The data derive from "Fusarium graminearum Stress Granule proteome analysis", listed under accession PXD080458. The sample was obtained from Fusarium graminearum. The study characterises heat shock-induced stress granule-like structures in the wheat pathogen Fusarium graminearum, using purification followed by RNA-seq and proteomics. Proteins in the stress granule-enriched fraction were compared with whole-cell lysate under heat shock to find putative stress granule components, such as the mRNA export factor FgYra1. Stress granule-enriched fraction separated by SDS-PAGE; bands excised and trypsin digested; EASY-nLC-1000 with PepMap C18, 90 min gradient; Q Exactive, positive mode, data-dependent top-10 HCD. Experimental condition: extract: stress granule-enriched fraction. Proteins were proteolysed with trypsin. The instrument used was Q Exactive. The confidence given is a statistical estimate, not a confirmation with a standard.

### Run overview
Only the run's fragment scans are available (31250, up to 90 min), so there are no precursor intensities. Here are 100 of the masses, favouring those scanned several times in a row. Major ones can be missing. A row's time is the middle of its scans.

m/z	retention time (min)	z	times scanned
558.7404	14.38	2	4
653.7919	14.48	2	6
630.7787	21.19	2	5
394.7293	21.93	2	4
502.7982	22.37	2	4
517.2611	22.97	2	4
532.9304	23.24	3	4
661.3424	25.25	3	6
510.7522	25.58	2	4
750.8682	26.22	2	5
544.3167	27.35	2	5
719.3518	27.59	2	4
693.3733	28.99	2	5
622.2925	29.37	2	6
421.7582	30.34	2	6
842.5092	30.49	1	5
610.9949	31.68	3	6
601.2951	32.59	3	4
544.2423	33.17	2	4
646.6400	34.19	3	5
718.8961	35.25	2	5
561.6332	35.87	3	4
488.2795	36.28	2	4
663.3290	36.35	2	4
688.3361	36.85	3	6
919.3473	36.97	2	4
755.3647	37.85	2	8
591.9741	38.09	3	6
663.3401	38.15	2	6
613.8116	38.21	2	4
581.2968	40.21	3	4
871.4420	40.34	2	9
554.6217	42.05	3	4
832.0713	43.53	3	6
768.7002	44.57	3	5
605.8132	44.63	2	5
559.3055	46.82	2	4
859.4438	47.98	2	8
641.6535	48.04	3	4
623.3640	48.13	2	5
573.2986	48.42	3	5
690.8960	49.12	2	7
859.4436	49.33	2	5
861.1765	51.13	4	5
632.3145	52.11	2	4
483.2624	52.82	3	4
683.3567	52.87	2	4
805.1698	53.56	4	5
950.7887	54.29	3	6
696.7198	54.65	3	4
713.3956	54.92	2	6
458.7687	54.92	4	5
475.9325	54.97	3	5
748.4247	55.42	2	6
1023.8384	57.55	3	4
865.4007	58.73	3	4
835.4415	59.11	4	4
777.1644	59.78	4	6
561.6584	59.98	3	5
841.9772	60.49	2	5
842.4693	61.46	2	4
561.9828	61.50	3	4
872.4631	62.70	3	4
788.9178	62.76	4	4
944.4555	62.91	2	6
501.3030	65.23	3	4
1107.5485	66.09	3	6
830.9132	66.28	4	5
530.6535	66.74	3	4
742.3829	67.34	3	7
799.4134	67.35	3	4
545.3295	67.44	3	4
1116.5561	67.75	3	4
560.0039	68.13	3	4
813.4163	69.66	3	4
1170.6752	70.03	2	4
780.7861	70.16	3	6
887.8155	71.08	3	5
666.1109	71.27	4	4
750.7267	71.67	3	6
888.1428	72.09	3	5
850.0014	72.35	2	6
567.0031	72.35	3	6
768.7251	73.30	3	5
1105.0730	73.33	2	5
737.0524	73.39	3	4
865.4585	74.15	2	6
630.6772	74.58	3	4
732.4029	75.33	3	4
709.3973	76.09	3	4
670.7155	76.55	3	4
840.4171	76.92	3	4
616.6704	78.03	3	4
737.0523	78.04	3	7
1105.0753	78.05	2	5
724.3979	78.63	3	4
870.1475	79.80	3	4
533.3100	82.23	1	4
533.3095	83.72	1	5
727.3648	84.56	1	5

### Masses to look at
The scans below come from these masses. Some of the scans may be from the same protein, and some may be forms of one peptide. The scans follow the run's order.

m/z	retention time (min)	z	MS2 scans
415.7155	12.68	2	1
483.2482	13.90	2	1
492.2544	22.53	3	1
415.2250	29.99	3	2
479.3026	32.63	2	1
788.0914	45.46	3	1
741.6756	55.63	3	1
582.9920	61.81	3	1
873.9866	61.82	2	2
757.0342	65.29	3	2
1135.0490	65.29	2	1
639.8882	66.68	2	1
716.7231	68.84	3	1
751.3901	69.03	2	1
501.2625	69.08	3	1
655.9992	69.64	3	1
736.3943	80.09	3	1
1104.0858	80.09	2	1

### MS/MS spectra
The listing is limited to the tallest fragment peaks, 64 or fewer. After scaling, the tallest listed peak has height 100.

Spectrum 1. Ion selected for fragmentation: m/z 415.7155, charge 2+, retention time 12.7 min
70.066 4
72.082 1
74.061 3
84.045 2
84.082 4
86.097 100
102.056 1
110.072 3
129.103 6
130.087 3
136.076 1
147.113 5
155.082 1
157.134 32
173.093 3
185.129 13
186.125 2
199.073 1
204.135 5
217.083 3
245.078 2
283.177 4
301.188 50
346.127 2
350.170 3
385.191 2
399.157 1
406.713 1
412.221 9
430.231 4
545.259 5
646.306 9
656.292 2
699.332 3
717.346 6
Candidate: LATDEPGK 99%
Protein: Coatomer subunit gamma (FUG_LOCUS251764, A0A2H3GTB5, Gibberella zeae)
Ion assignments: immonium P at 70.066; immonium T at 74.061; immonium E-H2O at 84.045; immonium K-NH3 at 84.082; immonium L/I at 86.097; immonium E at 102.056; y1-H2O at 129.103; y1-NH3 at 130.087; y1 at 147.113; internal-PG at 155.082; a2 at 157.134; internal-AT at 173.093; b2 at 185.129; y2-H2O at 186.125; internal-TD-H2O at 199.073; y2 at 204.135; internal-TD at 217.083; internal-DE at 245.078; y3-H2O at 283.177; y3 at 301.188; internal-TDE at 346.127; y7-H2O(2+) at 350.170; p-H2O(2+) at 406.713; y4-H2O at 412.221; y4 at 430.231; y5 at 545.259; y6 at 646.306; y7-H2O at 699.332; y7 at 717.346

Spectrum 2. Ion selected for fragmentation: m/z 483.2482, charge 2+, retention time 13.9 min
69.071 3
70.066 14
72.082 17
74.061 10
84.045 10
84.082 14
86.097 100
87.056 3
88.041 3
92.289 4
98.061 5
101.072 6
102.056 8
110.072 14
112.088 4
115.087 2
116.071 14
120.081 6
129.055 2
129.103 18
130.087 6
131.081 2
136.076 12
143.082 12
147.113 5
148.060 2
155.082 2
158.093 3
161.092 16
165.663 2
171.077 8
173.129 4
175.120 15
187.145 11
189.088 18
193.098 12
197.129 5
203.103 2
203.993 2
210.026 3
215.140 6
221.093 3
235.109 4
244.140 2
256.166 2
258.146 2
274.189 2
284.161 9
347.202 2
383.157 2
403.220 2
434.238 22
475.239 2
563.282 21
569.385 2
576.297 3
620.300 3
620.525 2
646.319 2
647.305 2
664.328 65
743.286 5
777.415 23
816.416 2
Candidate: STITESTAR 99%
Protein: RING-type E3 ubiquitin transferase (FUG_LOCUS426000, A0A2H3HJ24, Gibberella zeae)
Ion assignments: immonium T at 74.061; immonium E-H2O at 84.045; immonium L/I at 86.097; immonium E at 102.056; immonium R-NH3 at 112.088; y1-NH3 at 158.093; a2 at 161.092; b2-H2O at 171.077; y1 at 175.120; internal-TI-CO at 187.145; b2 at 189.088; internal-TI-H2O at 197.129; internal-TI at 215.140; b3-H2O at 284.161; y3 at 347.202; b4 at 403.220; y4 at 434.238; y5 at 563.282; y6-H2O at 646.319; y6-NH3 at 647.305; y6 at 664.328; y7 at 777.415

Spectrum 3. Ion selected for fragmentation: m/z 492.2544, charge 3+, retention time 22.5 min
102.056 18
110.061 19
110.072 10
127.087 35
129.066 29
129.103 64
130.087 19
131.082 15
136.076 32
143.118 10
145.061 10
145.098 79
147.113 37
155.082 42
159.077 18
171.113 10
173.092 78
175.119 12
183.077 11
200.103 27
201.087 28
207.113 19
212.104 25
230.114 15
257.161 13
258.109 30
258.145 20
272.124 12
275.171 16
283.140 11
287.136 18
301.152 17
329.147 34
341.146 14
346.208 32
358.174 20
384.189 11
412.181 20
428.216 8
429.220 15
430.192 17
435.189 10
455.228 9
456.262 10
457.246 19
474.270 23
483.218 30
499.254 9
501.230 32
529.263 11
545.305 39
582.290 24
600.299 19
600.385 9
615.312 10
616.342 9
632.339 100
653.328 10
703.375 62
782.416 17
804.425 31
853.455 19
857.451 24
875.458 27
Candidate: ATGAEAVATASAQAQK 99%
Protein: Coatomer subunit gamma (FUG_LOCUS251764, A0A2H3GTB5, Gibberella zeae)
Ion assignments: immonium E at 102.056; internal-GA at 129.066; y1-H2O at 129.103; y1-NH3 at 130.087; internal-TG-CO at 131.082; internal-AV-CO at 143.118; a2 at 145.098; y1 at 147.113; b2-H2O at 155.082; internal-TG at 159.077; internal-AV at 171.113; b2 at 173.092; internal-AE-H2O at 183.077; internal-AQ at 200.103; internal-AE at 201.087; b3-H2O at 212.104; b3 at 230.114; y2-H2O at 257.161; internal-GAE at 258.109; y2-NH3 at 258.145; internal-AEA at 272.124; y2 at 275.171; b4-H2O at 283.140; internal-SAQ at 287.136; b4 at 301.152; internal-GAEA at 329.147; y3 at 346.208; internal-ASAQ at 358.174; b5-H2O at 412.181; b5 at 430.192; y4-NH3 at 457.246; y4 at 474.270; b6-H2O at 483.218; b6 at 501.230; y5 at 545.305; b7-H2O at 582.290; b7 at 600.299; y6-NH3 at 615.312; y6 at 632.339; b8-H2O at 653.328; y7 at 703.375; y8 at 804.425; y9-H2O at 857.451; y9 at 875.458

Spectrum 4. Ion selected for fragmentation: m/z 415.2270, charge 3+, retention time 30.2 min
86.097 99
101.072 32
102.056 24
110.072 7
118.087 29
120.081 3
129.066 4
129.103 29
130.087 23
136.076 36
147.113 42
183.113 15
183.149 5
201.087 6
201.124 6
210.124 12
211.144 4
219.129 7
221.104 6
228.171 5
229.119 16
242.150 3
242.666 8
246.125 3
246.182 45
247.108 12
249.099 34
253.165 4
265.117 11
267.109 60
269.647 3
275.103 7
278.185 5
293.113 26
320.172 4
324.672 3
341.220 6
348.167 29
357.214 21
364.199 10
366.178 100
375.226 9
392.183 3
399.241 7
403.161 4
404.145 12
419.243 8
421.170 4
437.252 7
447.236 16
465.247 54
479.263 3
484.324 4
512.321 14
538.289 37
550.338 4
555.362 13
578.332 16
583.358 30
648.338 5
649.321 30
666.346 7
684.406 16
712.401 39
Candidate: EHVVLQYEVK 99%
Protein: Coatomer subunit gamma (FUG_LOCUS251764, A0A2H3GTB5, Gibberella zeae)
Ion assignments: immonium L/I at 86.097; immonium Q at 101.072; a1 at 102.056; immonium H at 110.072; y1-H2O at 129.103; y1-NH3 at 130.087; immonium Y at 136.076; y1 at 147.113; internal-EV-CO at 201.124; y2-H2O at 228.171; internal-EV at 229.119; internal-LQ at 242.150; y2 at 246.182; b2-H2O at 249.099; internal-YE-CO at 265.117; b2 at 267.109; y4(2+) at 269.647; internal-YE-H2O at 275.103; internal-YE at 293.113; y5-H2O(2+) at 324.672; internal-VLQ at 341.220; b3-H2O at 348.167; y3-H2O at 357.214; b3 at 366.178; y3 at 375.226; internal-YEV at 392.183; internal-QYE-H2O at 403.161; internal-QYE at 421.170; a4 at 437.252; b4-H2O at 447.236; b4 at 465.247; y4 at 538.289; a5 at 550.338; b5 at 578.332; y5-H2O at 648.338; y5-NH3 at 649.321; y5 at 666.346

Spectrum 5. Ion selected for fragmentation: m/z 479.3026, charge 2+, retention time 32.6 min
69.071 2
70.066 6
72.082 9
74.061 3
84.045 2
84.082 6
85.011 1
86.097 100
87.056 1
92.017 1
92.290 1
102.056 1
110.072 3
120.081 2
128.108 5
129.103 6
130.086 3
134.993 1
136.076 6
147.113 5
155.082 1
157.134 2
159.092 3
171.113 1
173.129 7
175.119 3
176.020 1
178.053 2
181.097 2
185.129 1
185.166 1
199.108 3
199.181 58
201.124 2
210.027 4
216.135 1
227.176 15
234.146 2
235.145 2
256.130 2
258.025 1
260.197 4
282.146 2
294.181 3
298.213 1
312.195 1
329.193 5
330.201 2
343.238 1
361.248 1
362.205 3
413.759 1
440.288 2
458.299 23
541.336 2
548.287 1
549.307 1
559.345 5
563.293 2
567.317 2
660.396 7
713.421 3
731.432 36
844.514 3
Candidate: LIATTPTLK 99%
Protein: Coatomer subunit gamma (FUG_LOCUS251764, A0A2H3GTB5, Gibberella zeae)
Ion assignments: immonium P at 70.066; immonium T at 74.061; immonium K-NH3 at 84.082; immonium L/I at 86.097; y1-H2O at 129.103; y1-NH3 at 130.086; y1 at 147.113; internal-IA-CO at 157.134; internal-TP-CO at 171.113; internal-TP-H2O at 181.097; internal-IA at 185.129; internal-TP at 199.108; a2 at 199.181; b2 at 227.176; y2 at 260.197; internal-PTL-H2O at 294.181; b3 at 298.213; internal-PTL at 312.195; y3-H2O at 343.238; y3 at 361.248; y8-H2O(2+) at 413.759; y4-H2O at 440.288; y4 at 458.299; y5-H2O at 541.336; y5 at 559.345; y6 at 660.396; y7-H2O at 713.421; y7 at 731.432; y8 at 844.514

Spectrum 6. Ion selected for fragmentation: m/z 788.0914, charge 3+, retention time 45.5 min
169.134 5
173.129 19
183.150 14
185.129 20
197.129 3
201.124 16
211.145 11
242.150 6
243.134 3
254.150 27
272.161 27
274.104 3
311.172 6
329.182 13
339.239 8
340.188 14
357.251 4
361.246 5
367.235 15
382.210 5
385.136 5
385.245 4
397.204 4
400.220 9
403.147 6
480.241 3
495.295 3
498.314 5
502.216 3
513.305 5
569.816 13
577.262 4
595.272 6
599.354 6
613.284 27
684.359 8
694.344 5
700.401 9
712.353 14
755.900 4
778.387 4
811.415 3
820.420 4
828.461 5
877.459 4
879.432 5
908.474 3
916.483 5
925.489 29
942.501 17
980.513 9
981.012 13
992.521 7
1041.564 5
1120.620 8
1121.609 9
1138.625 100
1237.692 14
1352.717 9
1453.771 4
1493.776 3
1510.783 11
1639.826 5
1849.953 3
Candidate: ALSLQPLEGTDVPVNQTTHTLK 99%
Protein: Coatomer subunit gamma (FUG_LOCUS251764, A0A2H3GTB5, Gibberella zeae)
Ion assignments: internal-VP-CO at 169.134; internal-LS-CO at 173.129; internal-PL-CO at 183.150; b2 at 185.129; internal-VP at 197.129; internal-LS at 201.124; internal-PL at 211.145; internal-LQ at 242.150; internal-LE at 243.134; b3-H2O at 254.150; b3 at 272.161; internal-GTD at 274.104; internal-PVN at 311.172; internal-SLQ at 329.182; internal-PLE at 340.188; a4 at 357.251; y3 at 361.246; b4-H2O at 367.235; b4 at 385.245; internal-EGTD at 403.147; b5-H2O at 495.295; b5 at 513.305; y10(2+) at 569.816; y5 at 599.354; internal-PLEGTD at 613.284; y6 at 700.401; y14(2+) at 755.900; y15(2+) at 820.420; y7 at 828.461; y17-H2O(2+) at 916.483; y17(2+) at 925.489; y8 at 942.501; y18-H2O(2+) at 980.513; y18-NH3(2+) at 981.012; b19-H2O(2+) at 992.521; y9 at 1041.564; y10-H2O at 1120.620; y10-NH3 at 1121.609; y10 at 1138.625; y11 at 1237.692; y12 at 1352.717; y13 at 1453.771; y14-NH3 at 1493.776; y14 at 1510.783; y15 at 1639.826; y17 at 1849.953

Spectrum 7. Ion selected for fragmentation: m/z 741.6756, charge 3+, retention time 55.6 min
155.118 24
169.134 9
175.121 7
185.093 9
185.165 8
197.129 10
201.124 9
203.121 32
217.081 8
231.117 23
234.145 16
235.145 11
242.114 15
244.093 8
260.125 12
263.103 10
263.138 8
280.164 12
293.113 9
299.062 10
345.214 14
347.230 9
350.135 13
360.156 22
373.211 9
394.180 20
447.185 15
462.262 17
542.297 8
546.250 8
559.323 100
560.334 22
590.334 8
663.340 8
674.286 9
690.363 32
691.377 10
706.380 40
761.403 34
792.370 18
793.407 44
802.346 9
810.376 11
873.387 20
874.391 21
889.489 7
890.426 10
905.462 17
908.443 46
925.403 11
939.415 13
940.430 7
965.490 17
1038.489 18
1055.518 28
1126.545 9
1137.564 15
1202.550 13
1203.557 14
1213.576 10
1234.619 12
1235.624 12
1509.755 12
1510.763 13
Candidate: VMYVTSEEASAFDSPFDISK 99%
Protein: Coatomer subunit gamma (FUG_LOCUS251764, A0A2H3GTB5, Gibberella zeae)
Ion assignments: a2 at 203.121; b2 at 231.117; y2 at 234.145; y3 at 347.230; internal-FDS at 350.135; internal-PFD at 360.156; b3 at 394.180; internal-FDSP at 447.185; y4 at 462.262; y6 at 706.380; y7 at 793.407; b7 at 810.376; y8-H2O at 890.426; y8 at 908.443; b8 at 939.415; y9-NH3 at 1038.489; y10 at 1126.545; y11 at 1213.576

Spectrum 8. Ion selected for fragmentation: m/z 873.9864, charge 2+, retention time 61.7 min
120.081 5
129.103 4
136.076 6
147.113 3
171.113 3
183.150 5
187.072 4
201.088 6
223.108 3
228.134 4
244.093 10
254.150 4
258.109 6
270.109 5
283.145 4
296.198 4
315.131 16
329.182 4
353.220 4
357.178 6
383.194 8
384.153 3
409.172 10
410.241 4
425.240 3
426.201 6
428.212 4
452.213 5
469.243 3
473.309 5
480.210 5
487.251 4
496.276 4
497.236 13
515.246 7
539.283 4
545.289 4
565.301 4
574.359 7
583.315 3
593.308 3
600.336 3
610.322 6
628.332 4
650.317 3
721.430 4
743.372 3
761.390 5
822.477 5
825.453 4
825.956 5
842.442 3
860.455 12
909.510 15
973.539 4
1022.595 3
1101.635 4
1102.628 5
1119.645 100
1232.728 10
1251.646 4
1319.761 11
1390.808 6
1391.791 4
Candidate: IGGEASLPISTFTNVLK 99%
Protein: Coatomer subunit gamma (FUG_LOCUS251764, A0A2H3GTB5, Gibberella zeae)
Ion assignments: immonium F at 120.081; y1-H2O at 129.103; y1 at 147.113; b2 at 171.113; internal-GE at 187.072; internal-EA at 201.088; b3 at 228.134; internal-GGE at 244.093; internal-GEA at 258.109; internal-GGEA at 315.131; a4 at 329.182; b4 at 357.178; b5 at 428.212; y4 at 473.309; a6 at 487.251; b6-H2O at 497.236; b6 at 515.246; y5 at 574.359; a7 at 600.336; b7-H2O at 610.322; b7 at 628.332; y6 at 721.430; y7 at 822.477; y8 at 909.510; y9 at 1022.595; y10-H2O at 1101.635; y10-NH3 at 1102.628; y10 at 1119.645; y11 at 1232.728; y12 at 1319.761; y13 at 1390.808

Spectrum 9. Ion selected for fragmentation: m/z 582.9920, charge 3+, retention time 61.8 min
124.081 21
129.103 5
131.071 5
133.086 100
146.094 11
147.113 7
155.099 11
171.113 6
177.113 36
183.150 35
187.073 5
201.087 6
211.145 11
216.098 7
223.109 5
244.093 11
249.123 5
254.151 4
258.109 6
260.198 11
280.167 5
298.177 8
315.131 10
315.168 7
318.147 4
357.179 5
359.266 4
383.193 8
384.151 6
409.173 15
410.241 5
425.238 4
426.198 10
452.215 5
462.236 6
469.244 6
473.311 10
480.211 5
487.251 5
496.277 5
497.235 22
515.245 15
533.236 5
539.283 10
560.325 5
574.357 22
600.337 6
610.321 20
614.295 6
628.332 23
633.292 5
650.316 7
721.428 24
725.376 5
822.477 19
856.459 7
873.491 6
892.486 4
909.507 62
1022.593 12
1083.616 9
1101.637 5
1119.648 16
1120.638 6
The same neutral mass as scan 8, in a different charge state and at about the same time. The peaks in common include that scan's y1, y4, y5, y6, y7, y8, y9 and y10.
Candidate: IGGEASLPISTFTNVLK 99%
Protein: Coatomer subunit gamma (FUG_LOCUS251764, A0A2H3GTB5, Gibberella zeae)
Ion assignments: y1-H2O at 129.103; y1 at 147.113; b2 at 171.113; internal-GGE at 244.093; internal-GEA at 258.109; y2 at 260.198; internal-SLP-H2O at 280.167; internal-SLP at 298.177; internal-GGEA at 315.131; internal-TNV at 315.168; b4 at 357.179; y3 at 359.266; internal-FTNV at 462.236; y4 at 473.311; a6 at 487.251; b6-H2O at 497.235; b6 at 515.245; y10(2+) at 560.325; y5 at 574.357; a7 at 600.337; b7-H2O at 610.321; b7 at 628.332; y6 at 721.428; b8 at 725.376; y7 at 822.477; y8-NH3 at 892.486; y8 at 909.507; y9 at 1022.593; y10-H2O at 1101.637; y10 at 1119.648

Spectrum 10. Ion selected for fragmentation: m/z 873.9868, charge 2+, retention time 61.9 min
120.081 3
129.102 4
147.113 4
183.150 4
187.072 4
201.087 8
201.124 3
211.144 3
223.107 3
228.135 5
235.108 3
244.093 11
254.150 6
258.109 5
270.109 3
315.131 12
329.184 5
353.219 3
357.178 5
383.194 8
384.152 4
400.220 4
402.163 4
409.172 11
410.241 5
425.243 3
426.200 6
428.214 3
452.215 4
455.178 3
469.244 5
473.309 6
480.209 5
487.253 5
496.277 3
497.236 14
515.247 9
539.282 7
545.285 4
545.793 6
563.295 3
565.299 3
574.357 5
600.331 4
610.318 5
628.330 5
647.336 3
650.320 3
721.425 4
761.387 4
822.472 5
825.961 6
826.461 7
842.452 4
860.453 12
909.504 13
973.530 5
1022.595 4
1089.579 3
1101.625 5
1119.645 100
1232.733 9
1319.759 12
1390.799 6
Same precursor as scan 8 and at about the same time. Shared peaks include scan 8's y6, y7, y8, y9, y10, y11, y12 and y13.
Candidate: IGGEASLPISTFTNVLK 99%
Protein: Coatomer subunit gamma (FUG_LOCUS251764, A0A2H3GTB5, Gibberella zeae)
Ion assignments: immonium F at 120.081; y1-H2O at 129.102; y1 at 147.113; internal-LP-CO at 183.150; internal-GE at 187.072; internal-EA at 201.087; internal-SL at 201.124; internal-LP at 211.144; b3 at 228.135; internal-GGE at 244.093; internal-GEA at 258.109; internal-GGEA at 315.131; a4 at 329.184; b4 at 357.178; a5 at 400.220; b5 at 428.214; y4 at 473.309; a6 at 487.253; b6-H2O at 497.236; b6 at 515.247; y5 at 574.357; b7-H2O at 610.318; b7 at 628.330; y6 at 721.425; y7 at 822.472; y8 at 909.504; y9 at 1022.595; y10-H2O at 1101.625; y10 at 1119.645; y11 at 1232.733; y12 at 1319.759; y13 at 1390.799

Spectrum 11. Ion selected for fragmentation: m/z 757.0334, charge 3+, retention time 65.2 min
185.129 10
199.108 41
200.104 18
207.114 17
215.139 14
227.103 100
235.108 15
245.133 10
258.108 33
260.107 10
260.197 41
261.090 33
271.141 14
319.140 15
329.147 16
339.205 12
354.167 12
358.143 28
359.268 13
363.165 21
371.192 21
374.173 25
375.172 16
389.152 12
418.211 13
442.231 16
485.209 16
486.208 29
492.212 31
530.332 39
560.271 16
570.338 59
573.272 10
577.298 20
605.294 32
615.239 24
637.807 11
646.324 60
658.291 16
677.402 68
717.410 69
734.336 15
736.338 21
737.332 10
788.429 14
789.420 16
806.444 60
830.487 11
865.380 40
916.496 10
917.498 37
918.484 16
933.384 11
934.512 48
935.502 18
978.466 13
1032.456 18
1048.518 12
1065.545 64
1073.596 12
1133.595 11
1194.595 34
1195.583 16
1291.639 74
Candidate: YAQELMEIPEMQEFGNVLK 99%
Protein: Coatomer subunit gamma (FUG_LOCUS251764, A0A2H3GTB5, Gibberella zeae)
Ion assignments: internal-PE-CO at 199.108; internal-AQ at 200.104; a2 at 207.114; internal-PE at 227.103; b2 at 235.108; internal-LM at 245.133; internal-QE at 258.108; internal-MQ at 260.107; y2 at 260.197; internal-ME at 261.090; internal-GNV at 271.141; internal-FGN at 319.140; internal-AQE at 329.147; y6(2+) at 339.205; internal-PEM at 358.143; y3 at 359.268; b3 at 363.165; internal-QEL at 371.192; internal-ELM at 374.173; internal-EMQ at 389.152; internal-FGNV at 418.211; internal-AQEL at 442.231; internal-PEMQ at 486.208; b4 at 492.212; y5 at 530.332; a5 at 577.298; b5 at 605.294; y11-NH3(2+) at 637.807; y11(2+) at 646.324; y6 at 677.402; b6 at 736.338; y7-H2O at 788.429; y7-NH3 at 789.420; y7 at 806.444; b7 at 865.380; y8-H2O at 916.496; y8 at 934.512; b8 at 978.466; y9-NH3 at 1048.518; y9 at 1065.545; y10 at 1194.595; y11 at 1291.639

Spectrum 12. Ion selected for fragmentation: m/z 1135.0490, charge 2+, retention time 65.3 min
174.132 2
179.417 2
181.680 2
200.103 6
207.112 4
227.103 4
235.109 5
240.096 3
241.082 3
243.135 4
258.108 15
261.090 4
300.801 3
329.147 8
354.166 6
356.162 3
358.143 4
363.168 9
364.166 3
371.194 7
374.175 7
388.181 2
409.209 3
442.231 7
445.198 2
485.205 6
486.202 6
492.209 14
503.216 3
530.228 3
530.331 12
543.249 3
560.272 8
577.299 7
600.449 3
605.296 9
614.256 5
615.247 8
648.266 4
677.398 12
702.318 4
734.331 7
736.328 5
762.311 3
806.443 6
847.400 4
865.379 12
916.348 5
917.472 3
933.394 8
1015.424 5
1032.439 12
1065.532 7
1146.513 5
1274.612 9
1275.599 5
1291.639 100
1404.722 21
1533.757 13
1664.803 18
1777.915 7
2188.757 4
The same neutral mass as scan 11, in a different charge state and at about the same time. Shared peaks include that scan's b5, b6, b7, y5, y6, y7, y9 and y11.
Candidate: YAQELMEIPEMQEFGNVLK 99%
Protein: Coatomer subunit gamma (FUG_LOCUS251764, A0A2H3GTB5, Gibberella zeae)
Ion assignments: internal-AQ at 200.103; a2 at 207.112; internal-PE at 227.103; b2 at 235.109; internal-QE-H2O at 240.096; internal-EL at 243.135; internal-QE at 258.108; internal-ME at 261.090; internal-AQE at 329.147; internal-ELM-H2O at 356.162; internal-PEM at 358.143; b3 at 363.168; internal-QEL at 371.194; internal-ELM at 374.175; internal-AQEL at 442.231; internal-PEMQ at 486.202; b4 at 492.209; internal-ELME at 503.216; y5 at 530.331; a5 at 577.299; b5 at 605.296; internal-PEMQE at 615.247; y6 at 677.398; b6 at 736.328; internal-PEMQEF at 762.311; y7 at 806.443; b7 at 865.379; y8-NH3 at 917.472; y9 at 1065.532; y11-NH3 at 1274.612; y11 at 1291.639; y12 at 1404.722; y13 at 1533.757; y14 at 1664.803

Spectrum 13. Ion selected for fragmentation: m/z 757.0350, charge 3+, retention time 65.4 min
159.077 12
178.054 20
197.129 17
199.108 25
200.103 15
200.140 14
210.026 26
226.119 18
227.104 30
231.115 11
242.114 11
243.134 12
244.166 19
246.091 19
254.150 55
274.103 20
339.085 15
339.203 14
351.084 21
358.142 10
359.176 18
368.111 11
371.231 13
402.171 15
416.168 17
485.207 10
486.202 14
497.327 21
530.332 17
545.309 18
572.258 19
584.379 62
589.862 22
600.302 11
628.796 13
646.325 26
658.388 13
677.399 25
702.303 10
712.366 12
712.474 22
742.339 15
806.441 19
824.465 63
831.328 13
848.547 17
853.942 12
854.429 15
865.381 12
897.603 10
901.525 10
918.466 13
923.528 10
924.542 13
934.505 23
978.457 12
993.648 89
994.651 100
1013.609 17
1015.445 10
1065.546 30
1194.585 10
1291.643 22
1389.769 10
Same neutral mass as scan 12, at another charge and at about the same time. Recurring here: that scan's b7, y5, y6, y7, y9 and y11.
Candidate: YAQELMEIPEMQEFGNVLK 90%
Protein: Coatomer subunit gamma (FUG_LOCUS251764, A0A2H3GTB5, Gibberella zeae)
Ion assignments: y6(2+) at 339.203; y5 at 530.332; y11(2+) at 646.325; y6 at 677.399; y7 at 806.441; b7 at 865.381; y8 at 934.505; b8 at 978.457; y9 at 1065.546; y10 at 1194.585; y11 at 1291.643

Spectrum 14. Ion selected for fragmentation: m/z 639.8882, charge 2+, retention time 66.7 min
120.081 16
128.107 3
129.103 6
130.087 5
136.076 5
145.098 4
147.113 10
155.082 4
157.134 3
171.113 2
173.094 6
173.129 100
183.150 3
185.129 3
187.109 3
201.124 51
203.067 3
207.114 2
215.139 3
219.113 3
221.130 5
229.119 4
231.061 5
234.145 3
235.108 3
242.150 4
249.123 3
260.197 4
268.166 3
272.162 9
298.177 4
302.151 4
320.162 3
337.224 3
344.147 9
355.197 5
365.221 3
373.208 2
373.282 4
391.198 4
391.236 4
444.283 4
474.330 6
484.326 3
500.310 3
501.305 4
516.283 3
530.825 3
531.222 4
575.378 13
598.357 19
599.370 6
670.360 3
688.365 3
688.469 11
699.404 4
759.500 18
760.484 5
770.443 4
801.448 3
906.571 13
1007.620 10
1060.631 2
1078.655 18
Candidate: SIATFAITTLLK 99%
Protein: Coatomer subunit gamma (FUG_LOCUS251764, A0A2H3GTB5, Gibberella zeae)
Ion assignments: immonium F at 120.081; y1-H2O at 129.103; y1-NH3 at 130.087; internal-AT-CO at 145.098; y1 at 147.113; internal-AT-H2O at 155.082; internal-IA-CO at 157.134; internal-AT at 173.094; a2 at 173.129; internal-IA at 185.129; b2 at 201.124; internal-IT at 215.139; internal-FA at 219.113; internal-TF-CO at 221.130; internal-TF at 249.123; y2 at 260.197; b3 at 272.162; internal-ATF-H2O at 302.151; internal-ATF at 320.162; b4-H2O at 355.197; b4 at 373.208; y3 at 373.282; internal-ATFA at 391.198; y4 at 474.330; y10-H2O(2+) at 530.825; y5 at 575.378; y6 at 688.469; y7 at 759.500; y8 at 906.571; y9 at 1007.620; y10 at 1078.655
Apparently also in the isolation window: DDIIQYALDVATPGPLSK/3 at m/z 639.34, with b2 at 231.061; y2 at 234.145; b3 at 344.147; y4 at 444.283; y5 at 501.305; y6 at 598.357; y7 at 699.404; y8 at 770.443

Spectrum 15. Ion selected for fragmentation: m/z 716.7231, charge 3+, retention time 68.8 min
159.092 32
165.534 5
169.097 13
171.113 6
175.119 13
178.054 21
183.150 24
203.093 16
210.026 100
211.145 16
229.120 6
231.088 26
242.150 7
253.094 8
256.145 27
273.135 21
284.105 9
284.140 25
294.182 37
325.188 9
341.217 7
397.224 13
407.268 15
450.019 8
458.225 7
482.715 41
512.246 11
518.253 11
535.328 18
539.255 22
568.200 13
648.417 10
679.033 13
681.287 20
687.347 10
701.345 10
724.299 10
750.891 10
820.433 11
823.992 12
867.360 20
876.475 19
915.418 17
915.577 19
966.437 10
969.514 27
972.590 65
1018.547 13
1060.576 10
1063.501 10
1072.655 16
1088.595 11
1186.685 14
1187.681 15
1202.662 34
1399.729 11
Candidate: LPWLDAEHDVGPAVLQIFK 99%
Protein: NmrA-like domain-containing protein (FUG_LOCUS122174, A0A2H3HBK0, Gibberella zeae)
Ion assignments: immonium W at 159.092; a2 at 183.150; b2 at 211.145; y2 at 294.182; internal-VGPA at 325.188; internal-VLQ at 341.217; b3 at 397.224; y3 at 407.268; y4 at 535.328; b9(2+) at 539.255; y5 at 648.417; y18(3+) at 679.033; b13(2+) at 701.345; b14(2+) at 750.891; y16(2+) at 876.475; y8 at 915.577; y17(2+) at 969.514; y9 at 972.590; y11 at 1186.685; y11+i at 1187.681

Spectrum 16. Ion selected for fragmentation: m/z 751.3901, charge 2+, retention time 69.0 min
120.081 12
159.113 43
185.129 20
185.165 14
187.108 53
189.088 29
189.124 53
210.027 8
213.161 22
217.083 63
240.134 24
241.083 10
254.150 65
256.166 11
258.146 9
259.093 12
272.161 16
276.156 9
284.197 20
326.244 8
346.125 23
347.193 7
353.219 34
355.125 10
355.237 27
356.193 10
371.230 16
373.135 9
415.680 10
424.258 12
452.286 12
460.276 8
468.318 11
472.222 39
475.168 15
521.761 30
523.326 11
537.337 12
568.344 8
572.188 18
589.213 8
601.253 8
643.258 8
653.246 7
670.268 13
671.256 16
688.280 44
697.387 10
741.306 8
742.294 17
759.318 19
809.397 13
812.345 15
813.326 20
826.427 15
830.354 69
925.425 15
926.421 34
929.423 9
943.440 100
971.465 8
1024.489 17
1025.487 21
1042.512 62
Candidate: SEEENVAALVIASVA 99%
Protein: Coatomer subunit gamma (FUG_LOCUS251764, A0A2H3GTB5, Gibberella zeae)
Ion assignments: internal-SV-CO at 159.113; internal-AL at 185.129; internal-LV-CO at 185.165; internal-SV at 187.108; a2 at 189.088; y2 at 189.124; internal-LV at 213.161; b2 at 217.083; internal-EE-H2O at 241.083; internal-IAS-H2O at 254.150; internal-AAL at 256.166; y3-H2O at 258.146; internal-EE at 259.093; internal-IAS at 272.161; y3 at 276.156; internal-ALV at 284.197; internal-LVI at 326.244; b3 at 346.125; y4 at 347.193; internal-EEN-H2O at 355.125; internal-VAAL at 355.237; internal-NVAA at 356.193; internal-VIAS at 371.230; internal-EEN at 373.135; y5 at 460.276; b4 at 475.168; b5-NH3 at 572.188; b5 at 589.213; b6-H2O at 670.268; b6-NH3 at 671.256; b6 at 688.280; b7-H2O at 741.306; b7-NH3 at 742.294; b7 at 759.318; b8-H2O at 812.345; b8-NH3 at 813.326; b8 at 830.354; b9-H2O at 925.425; b9-NH3 at 926.421; b9 at 943.440; b10-H2O at 1024.489; b10-NH3 at 1025.487; b10 at 1042.512

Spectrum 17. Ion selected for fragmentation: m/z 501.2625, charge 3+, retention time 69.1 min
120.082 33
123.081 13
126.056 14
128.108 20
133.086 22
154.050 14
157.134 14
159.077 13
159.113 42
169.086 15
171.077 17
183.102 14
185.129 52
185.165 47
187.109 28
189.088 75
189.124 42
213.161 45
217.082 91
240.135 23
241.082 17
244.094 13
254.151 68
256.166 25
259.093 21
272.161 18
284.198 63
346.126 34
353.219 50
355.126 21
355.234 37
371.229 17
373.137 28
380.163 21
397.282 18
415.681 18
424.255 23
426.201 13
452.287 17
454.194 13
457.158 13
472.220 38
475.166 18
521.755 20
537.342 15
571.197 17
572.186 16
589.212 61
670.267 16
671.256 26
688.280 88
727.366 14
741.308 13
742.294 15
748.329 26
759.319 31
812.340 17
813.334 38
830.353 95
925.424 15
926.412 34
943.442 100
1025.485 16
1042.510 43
Same neutral mass as scan 16, in a different charge state and at about the same time. The peaks in common include that scan's b4, b5, b6, b7, b8, b9, b10 and y2.
Candidate: SEEENVAALVIASVA 99%
Protein: Coatomer subunit gamma (FUG_LOCUS251764, A0A2H3GTB5, Gibberella zeae)
Ion assignments: internal-AL-CO at 157.134; internal-AS at 159.077; internal-SV-CO at 159.113; internal-AL at 185.129; internal-LV-CO at 185.165; internal-SV at 187.109; a2 at 189.088; y2 at 189.124; internal-LV at 213.161; b2 at 217.082; internal-EE-H2O at 241.082; internal-EN at 244.094; internal-IAS-H2O at 254.151; internal-AAL at 256.166; internal-EE at 259.093; internal-IAS at 272.161; internal-ALV at 284.198; b3 at 346.126; internal-EEN-H2O at 355.126; internal-VAAL at 355.234; internal-VIAS at 371.229; internal-EEN at 373.137; internal-ALVI at 397.282; b4-H2O at 457.158; b4 at 475.166; b5-H2O at 571.197; b5-NH3 at 572.186; b5 at 589.212; b6-H2O at 670.267; b6-NH3 at 671.256; b6 at 688.280; b7-H2O at 741.308; b7-NH3 at 742.294; b7 at 759.319; b8-H2O at 812.340; b8-NH3 at 813.334; b8 at 830.353; b9-H2O at 925.424; b9-NH3 at 926.412; b9 at 943.442; b10-NH3 at 1025.485; b10 at 1042.510

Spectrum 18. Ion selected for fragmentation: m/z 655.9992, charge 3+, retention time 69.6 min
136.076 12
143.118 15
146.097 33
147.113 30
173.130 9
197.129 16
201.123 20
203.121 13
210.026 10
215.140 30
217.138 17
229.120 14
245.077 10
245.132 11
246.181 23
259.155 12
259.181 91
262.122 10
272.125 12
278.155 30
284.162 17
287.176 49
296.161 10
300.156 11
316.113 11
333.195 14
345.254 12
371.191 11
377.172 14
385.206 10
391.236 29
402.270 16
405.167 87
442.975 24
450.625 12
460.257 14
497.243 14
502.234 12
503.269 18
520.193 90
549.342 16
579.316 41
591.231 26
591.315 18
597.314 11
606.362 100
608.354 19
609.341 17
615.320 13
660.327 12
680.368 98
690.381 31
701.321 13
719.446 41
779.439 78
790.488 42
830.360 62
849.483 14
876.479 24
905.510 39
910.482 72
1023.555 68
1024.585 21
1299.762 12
Candidate: ELANSAEDIIMVTSTIMK 99%
Protein: Coatomer subunit gamma (FUG_LOCUS251764, A0A2H3GTB5, Gibberella zeae)
Ion assignments: y1 at 147.113; a2 at 215.140; y2 at 278.155; b3-H2O at 296.161; internal-AED at 316.113; y3 at 391.236; b5-H2O at 497.243; y9-H2O(2+) at 503.269; y5 at 579.316; y6 at 680.368; y7 at 779.439; b8 at 830.360; y8 at 910.482; y9 at 1023.555

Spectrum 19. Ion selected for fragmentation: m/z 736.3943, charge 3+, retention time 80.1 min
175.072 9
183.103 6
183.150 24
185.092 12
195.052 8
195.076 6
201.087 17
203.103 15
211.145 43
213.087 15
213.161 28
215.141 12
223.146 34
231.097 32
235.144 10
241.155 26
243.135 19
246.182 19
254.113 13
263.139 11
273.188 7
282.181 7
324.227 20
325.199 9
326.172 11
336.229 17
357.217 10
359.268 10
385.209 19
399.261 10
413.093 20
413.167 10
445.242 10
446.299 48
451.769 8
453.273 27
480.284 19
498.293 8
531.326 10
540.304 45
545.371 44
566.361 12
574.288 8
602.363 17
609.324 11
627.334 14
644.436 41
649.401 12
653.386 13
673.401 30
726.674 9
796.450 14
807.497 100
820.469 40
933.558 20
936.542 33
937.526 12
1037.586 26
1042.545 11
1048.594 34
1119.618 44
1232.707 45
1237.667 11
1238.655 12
Candidate: SSPLIELTEAETEYVVSLVK 99%
Protein: Coatomer subunit gamma (FUG_LOCUS251764, A0A2H3GTB5, Gibberella zeae)
Ion assignments: b2 at 175.072; y4-NH3(2+) at 215.141; y2 at 246.182; b3-H2O at 254.113; y5(2+) at 273.188; internal-PLI at 324.227; a4 at 357.217; y3 at 359.268; b4 at 385.209; internal-VVSL at 399.261; y4 at 446.299; internal-PLIE at 453.273; b5-H2O at 480.284; b5 at 498.293; y5 at 545.371; internal-PLIEL at 566.361; b6-H2O at 609.324; b6 at 627.334; y6 at 644.436; y7 at 807.497; y8 at 936.542; y9 at 1037.586; y11 at 1237.667

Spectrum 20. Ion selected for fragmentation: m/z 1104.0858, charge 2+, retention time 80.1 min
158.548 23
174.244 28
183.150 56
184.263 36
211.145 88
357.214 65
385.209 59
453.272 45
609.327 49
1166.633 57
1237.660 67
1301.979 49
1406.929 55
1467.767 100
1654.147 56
Candidate: SSPLIELTEAETEYVVSLVK 60%; or another sequence or form 40%
Protein: Coatomer subunit gamma (FUG_LOCUS251764, A0A2H3GTB5, Gibberella zeae), if the peptide is right
Ion assignments: a4 at 357.214; b4 at 385.209; internal-PLIE at 453.272; b6-H2O at 609.327; y10 at 1166.633; y11 at 1237.660; y13 at 1467.767

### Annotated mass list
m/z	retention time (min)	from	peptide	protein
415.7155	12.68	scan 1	LATDEPGK	Coatomer subunit gamma (A0A2H3GTB5)
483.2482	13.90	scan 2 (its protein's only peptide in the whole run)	STITESTAR	RING-type E3 ubiquitin transferase (A0A2H3HJ24) (rests on one peptide)
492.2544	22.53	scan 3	ATGAEAVATASAQAQK	Coatomer subunit gamma (A0A2H3GTB5)
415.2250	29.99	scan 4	EHVVLQYEVK	Coatomer subunit gamma (A0A2H3GTB5)
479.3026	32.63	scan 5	LIATTPTLK	Coatomer subunit gamma (A0A2H3GTB5)
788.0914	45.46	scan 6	ALSLQPLEGTDVPVNQTTHTLK	Coatomer subunit gamma (A0A2H3GTB5)
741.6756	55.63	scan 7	VMYVTSEEASAFDSPFDISK	Coatomer subunit gamma (A0A2H3GTB5)
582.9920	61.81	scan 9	IGGEASLPISTFTNVLK	Coatomer subunit gamma (A0A2H3GTB5)
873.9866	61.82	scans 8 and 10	IGGEASLPISTFTNVLK	Coatomer subunit gamma (A0A2H3GTB5)
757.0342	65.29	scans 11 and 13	YAQELMEIPEMQEFGNVLK	Coatomer subunit gamma (A0A2H3GTB5)
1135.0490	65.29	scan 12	YAQELMEIPEMQEFGNVLK	Coatomer subunit gamma (A0A2H3GTB5)
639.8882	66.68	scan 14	SIATFAITTLLK	Coatomer subunit gamma (A0A2H3GTB5)
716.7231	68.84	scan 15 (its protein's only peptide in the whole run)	LPWLDAEHDVGPAVLQIFK	NmrA-like domain-containing protein (A0A2H3HBK0) (rests on one peptide)
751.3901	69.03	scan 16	SEEENVAALVIASVA	Coatomer subunit gamma (A0A2H3GTB5)
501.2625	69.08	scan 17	SEEENVAALVIASVA	Coatomer subunit gamma (A0A2H3GTB5)
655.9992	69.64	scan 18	ELANSAEDIIMVTSTIMK	Coatomer subunit gamma (A0A2H3GTB5)
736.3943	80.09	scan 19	SSPLIELTEAETEYVVSLVK	Coatomer subunit gamma (A0A2H3GTB5)
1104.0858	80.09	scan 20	SSPLIELTEAETEYVVSLVK (uncertain)	Coatomer subunit gamma (A0A2H3GTB5), if the peptide is right

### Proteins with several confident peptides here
- Scans 1, 3, 4, 5, 6, 7, 8, 9, 10, 11, 12, 13, 14, 16, 17, 18 and 19: 12 peptides of Coatomer subunit gamma (FUG_LOCUS251764, A0A2H3GTB5, Gibberella zeae). These scans cover residues 89-106, 356-367, 582-601, 619-627, 636-690, 695-704, 738-745, 753-769, 848-869 and 902-916 of its 916 residues. Scan 20 may belong here too.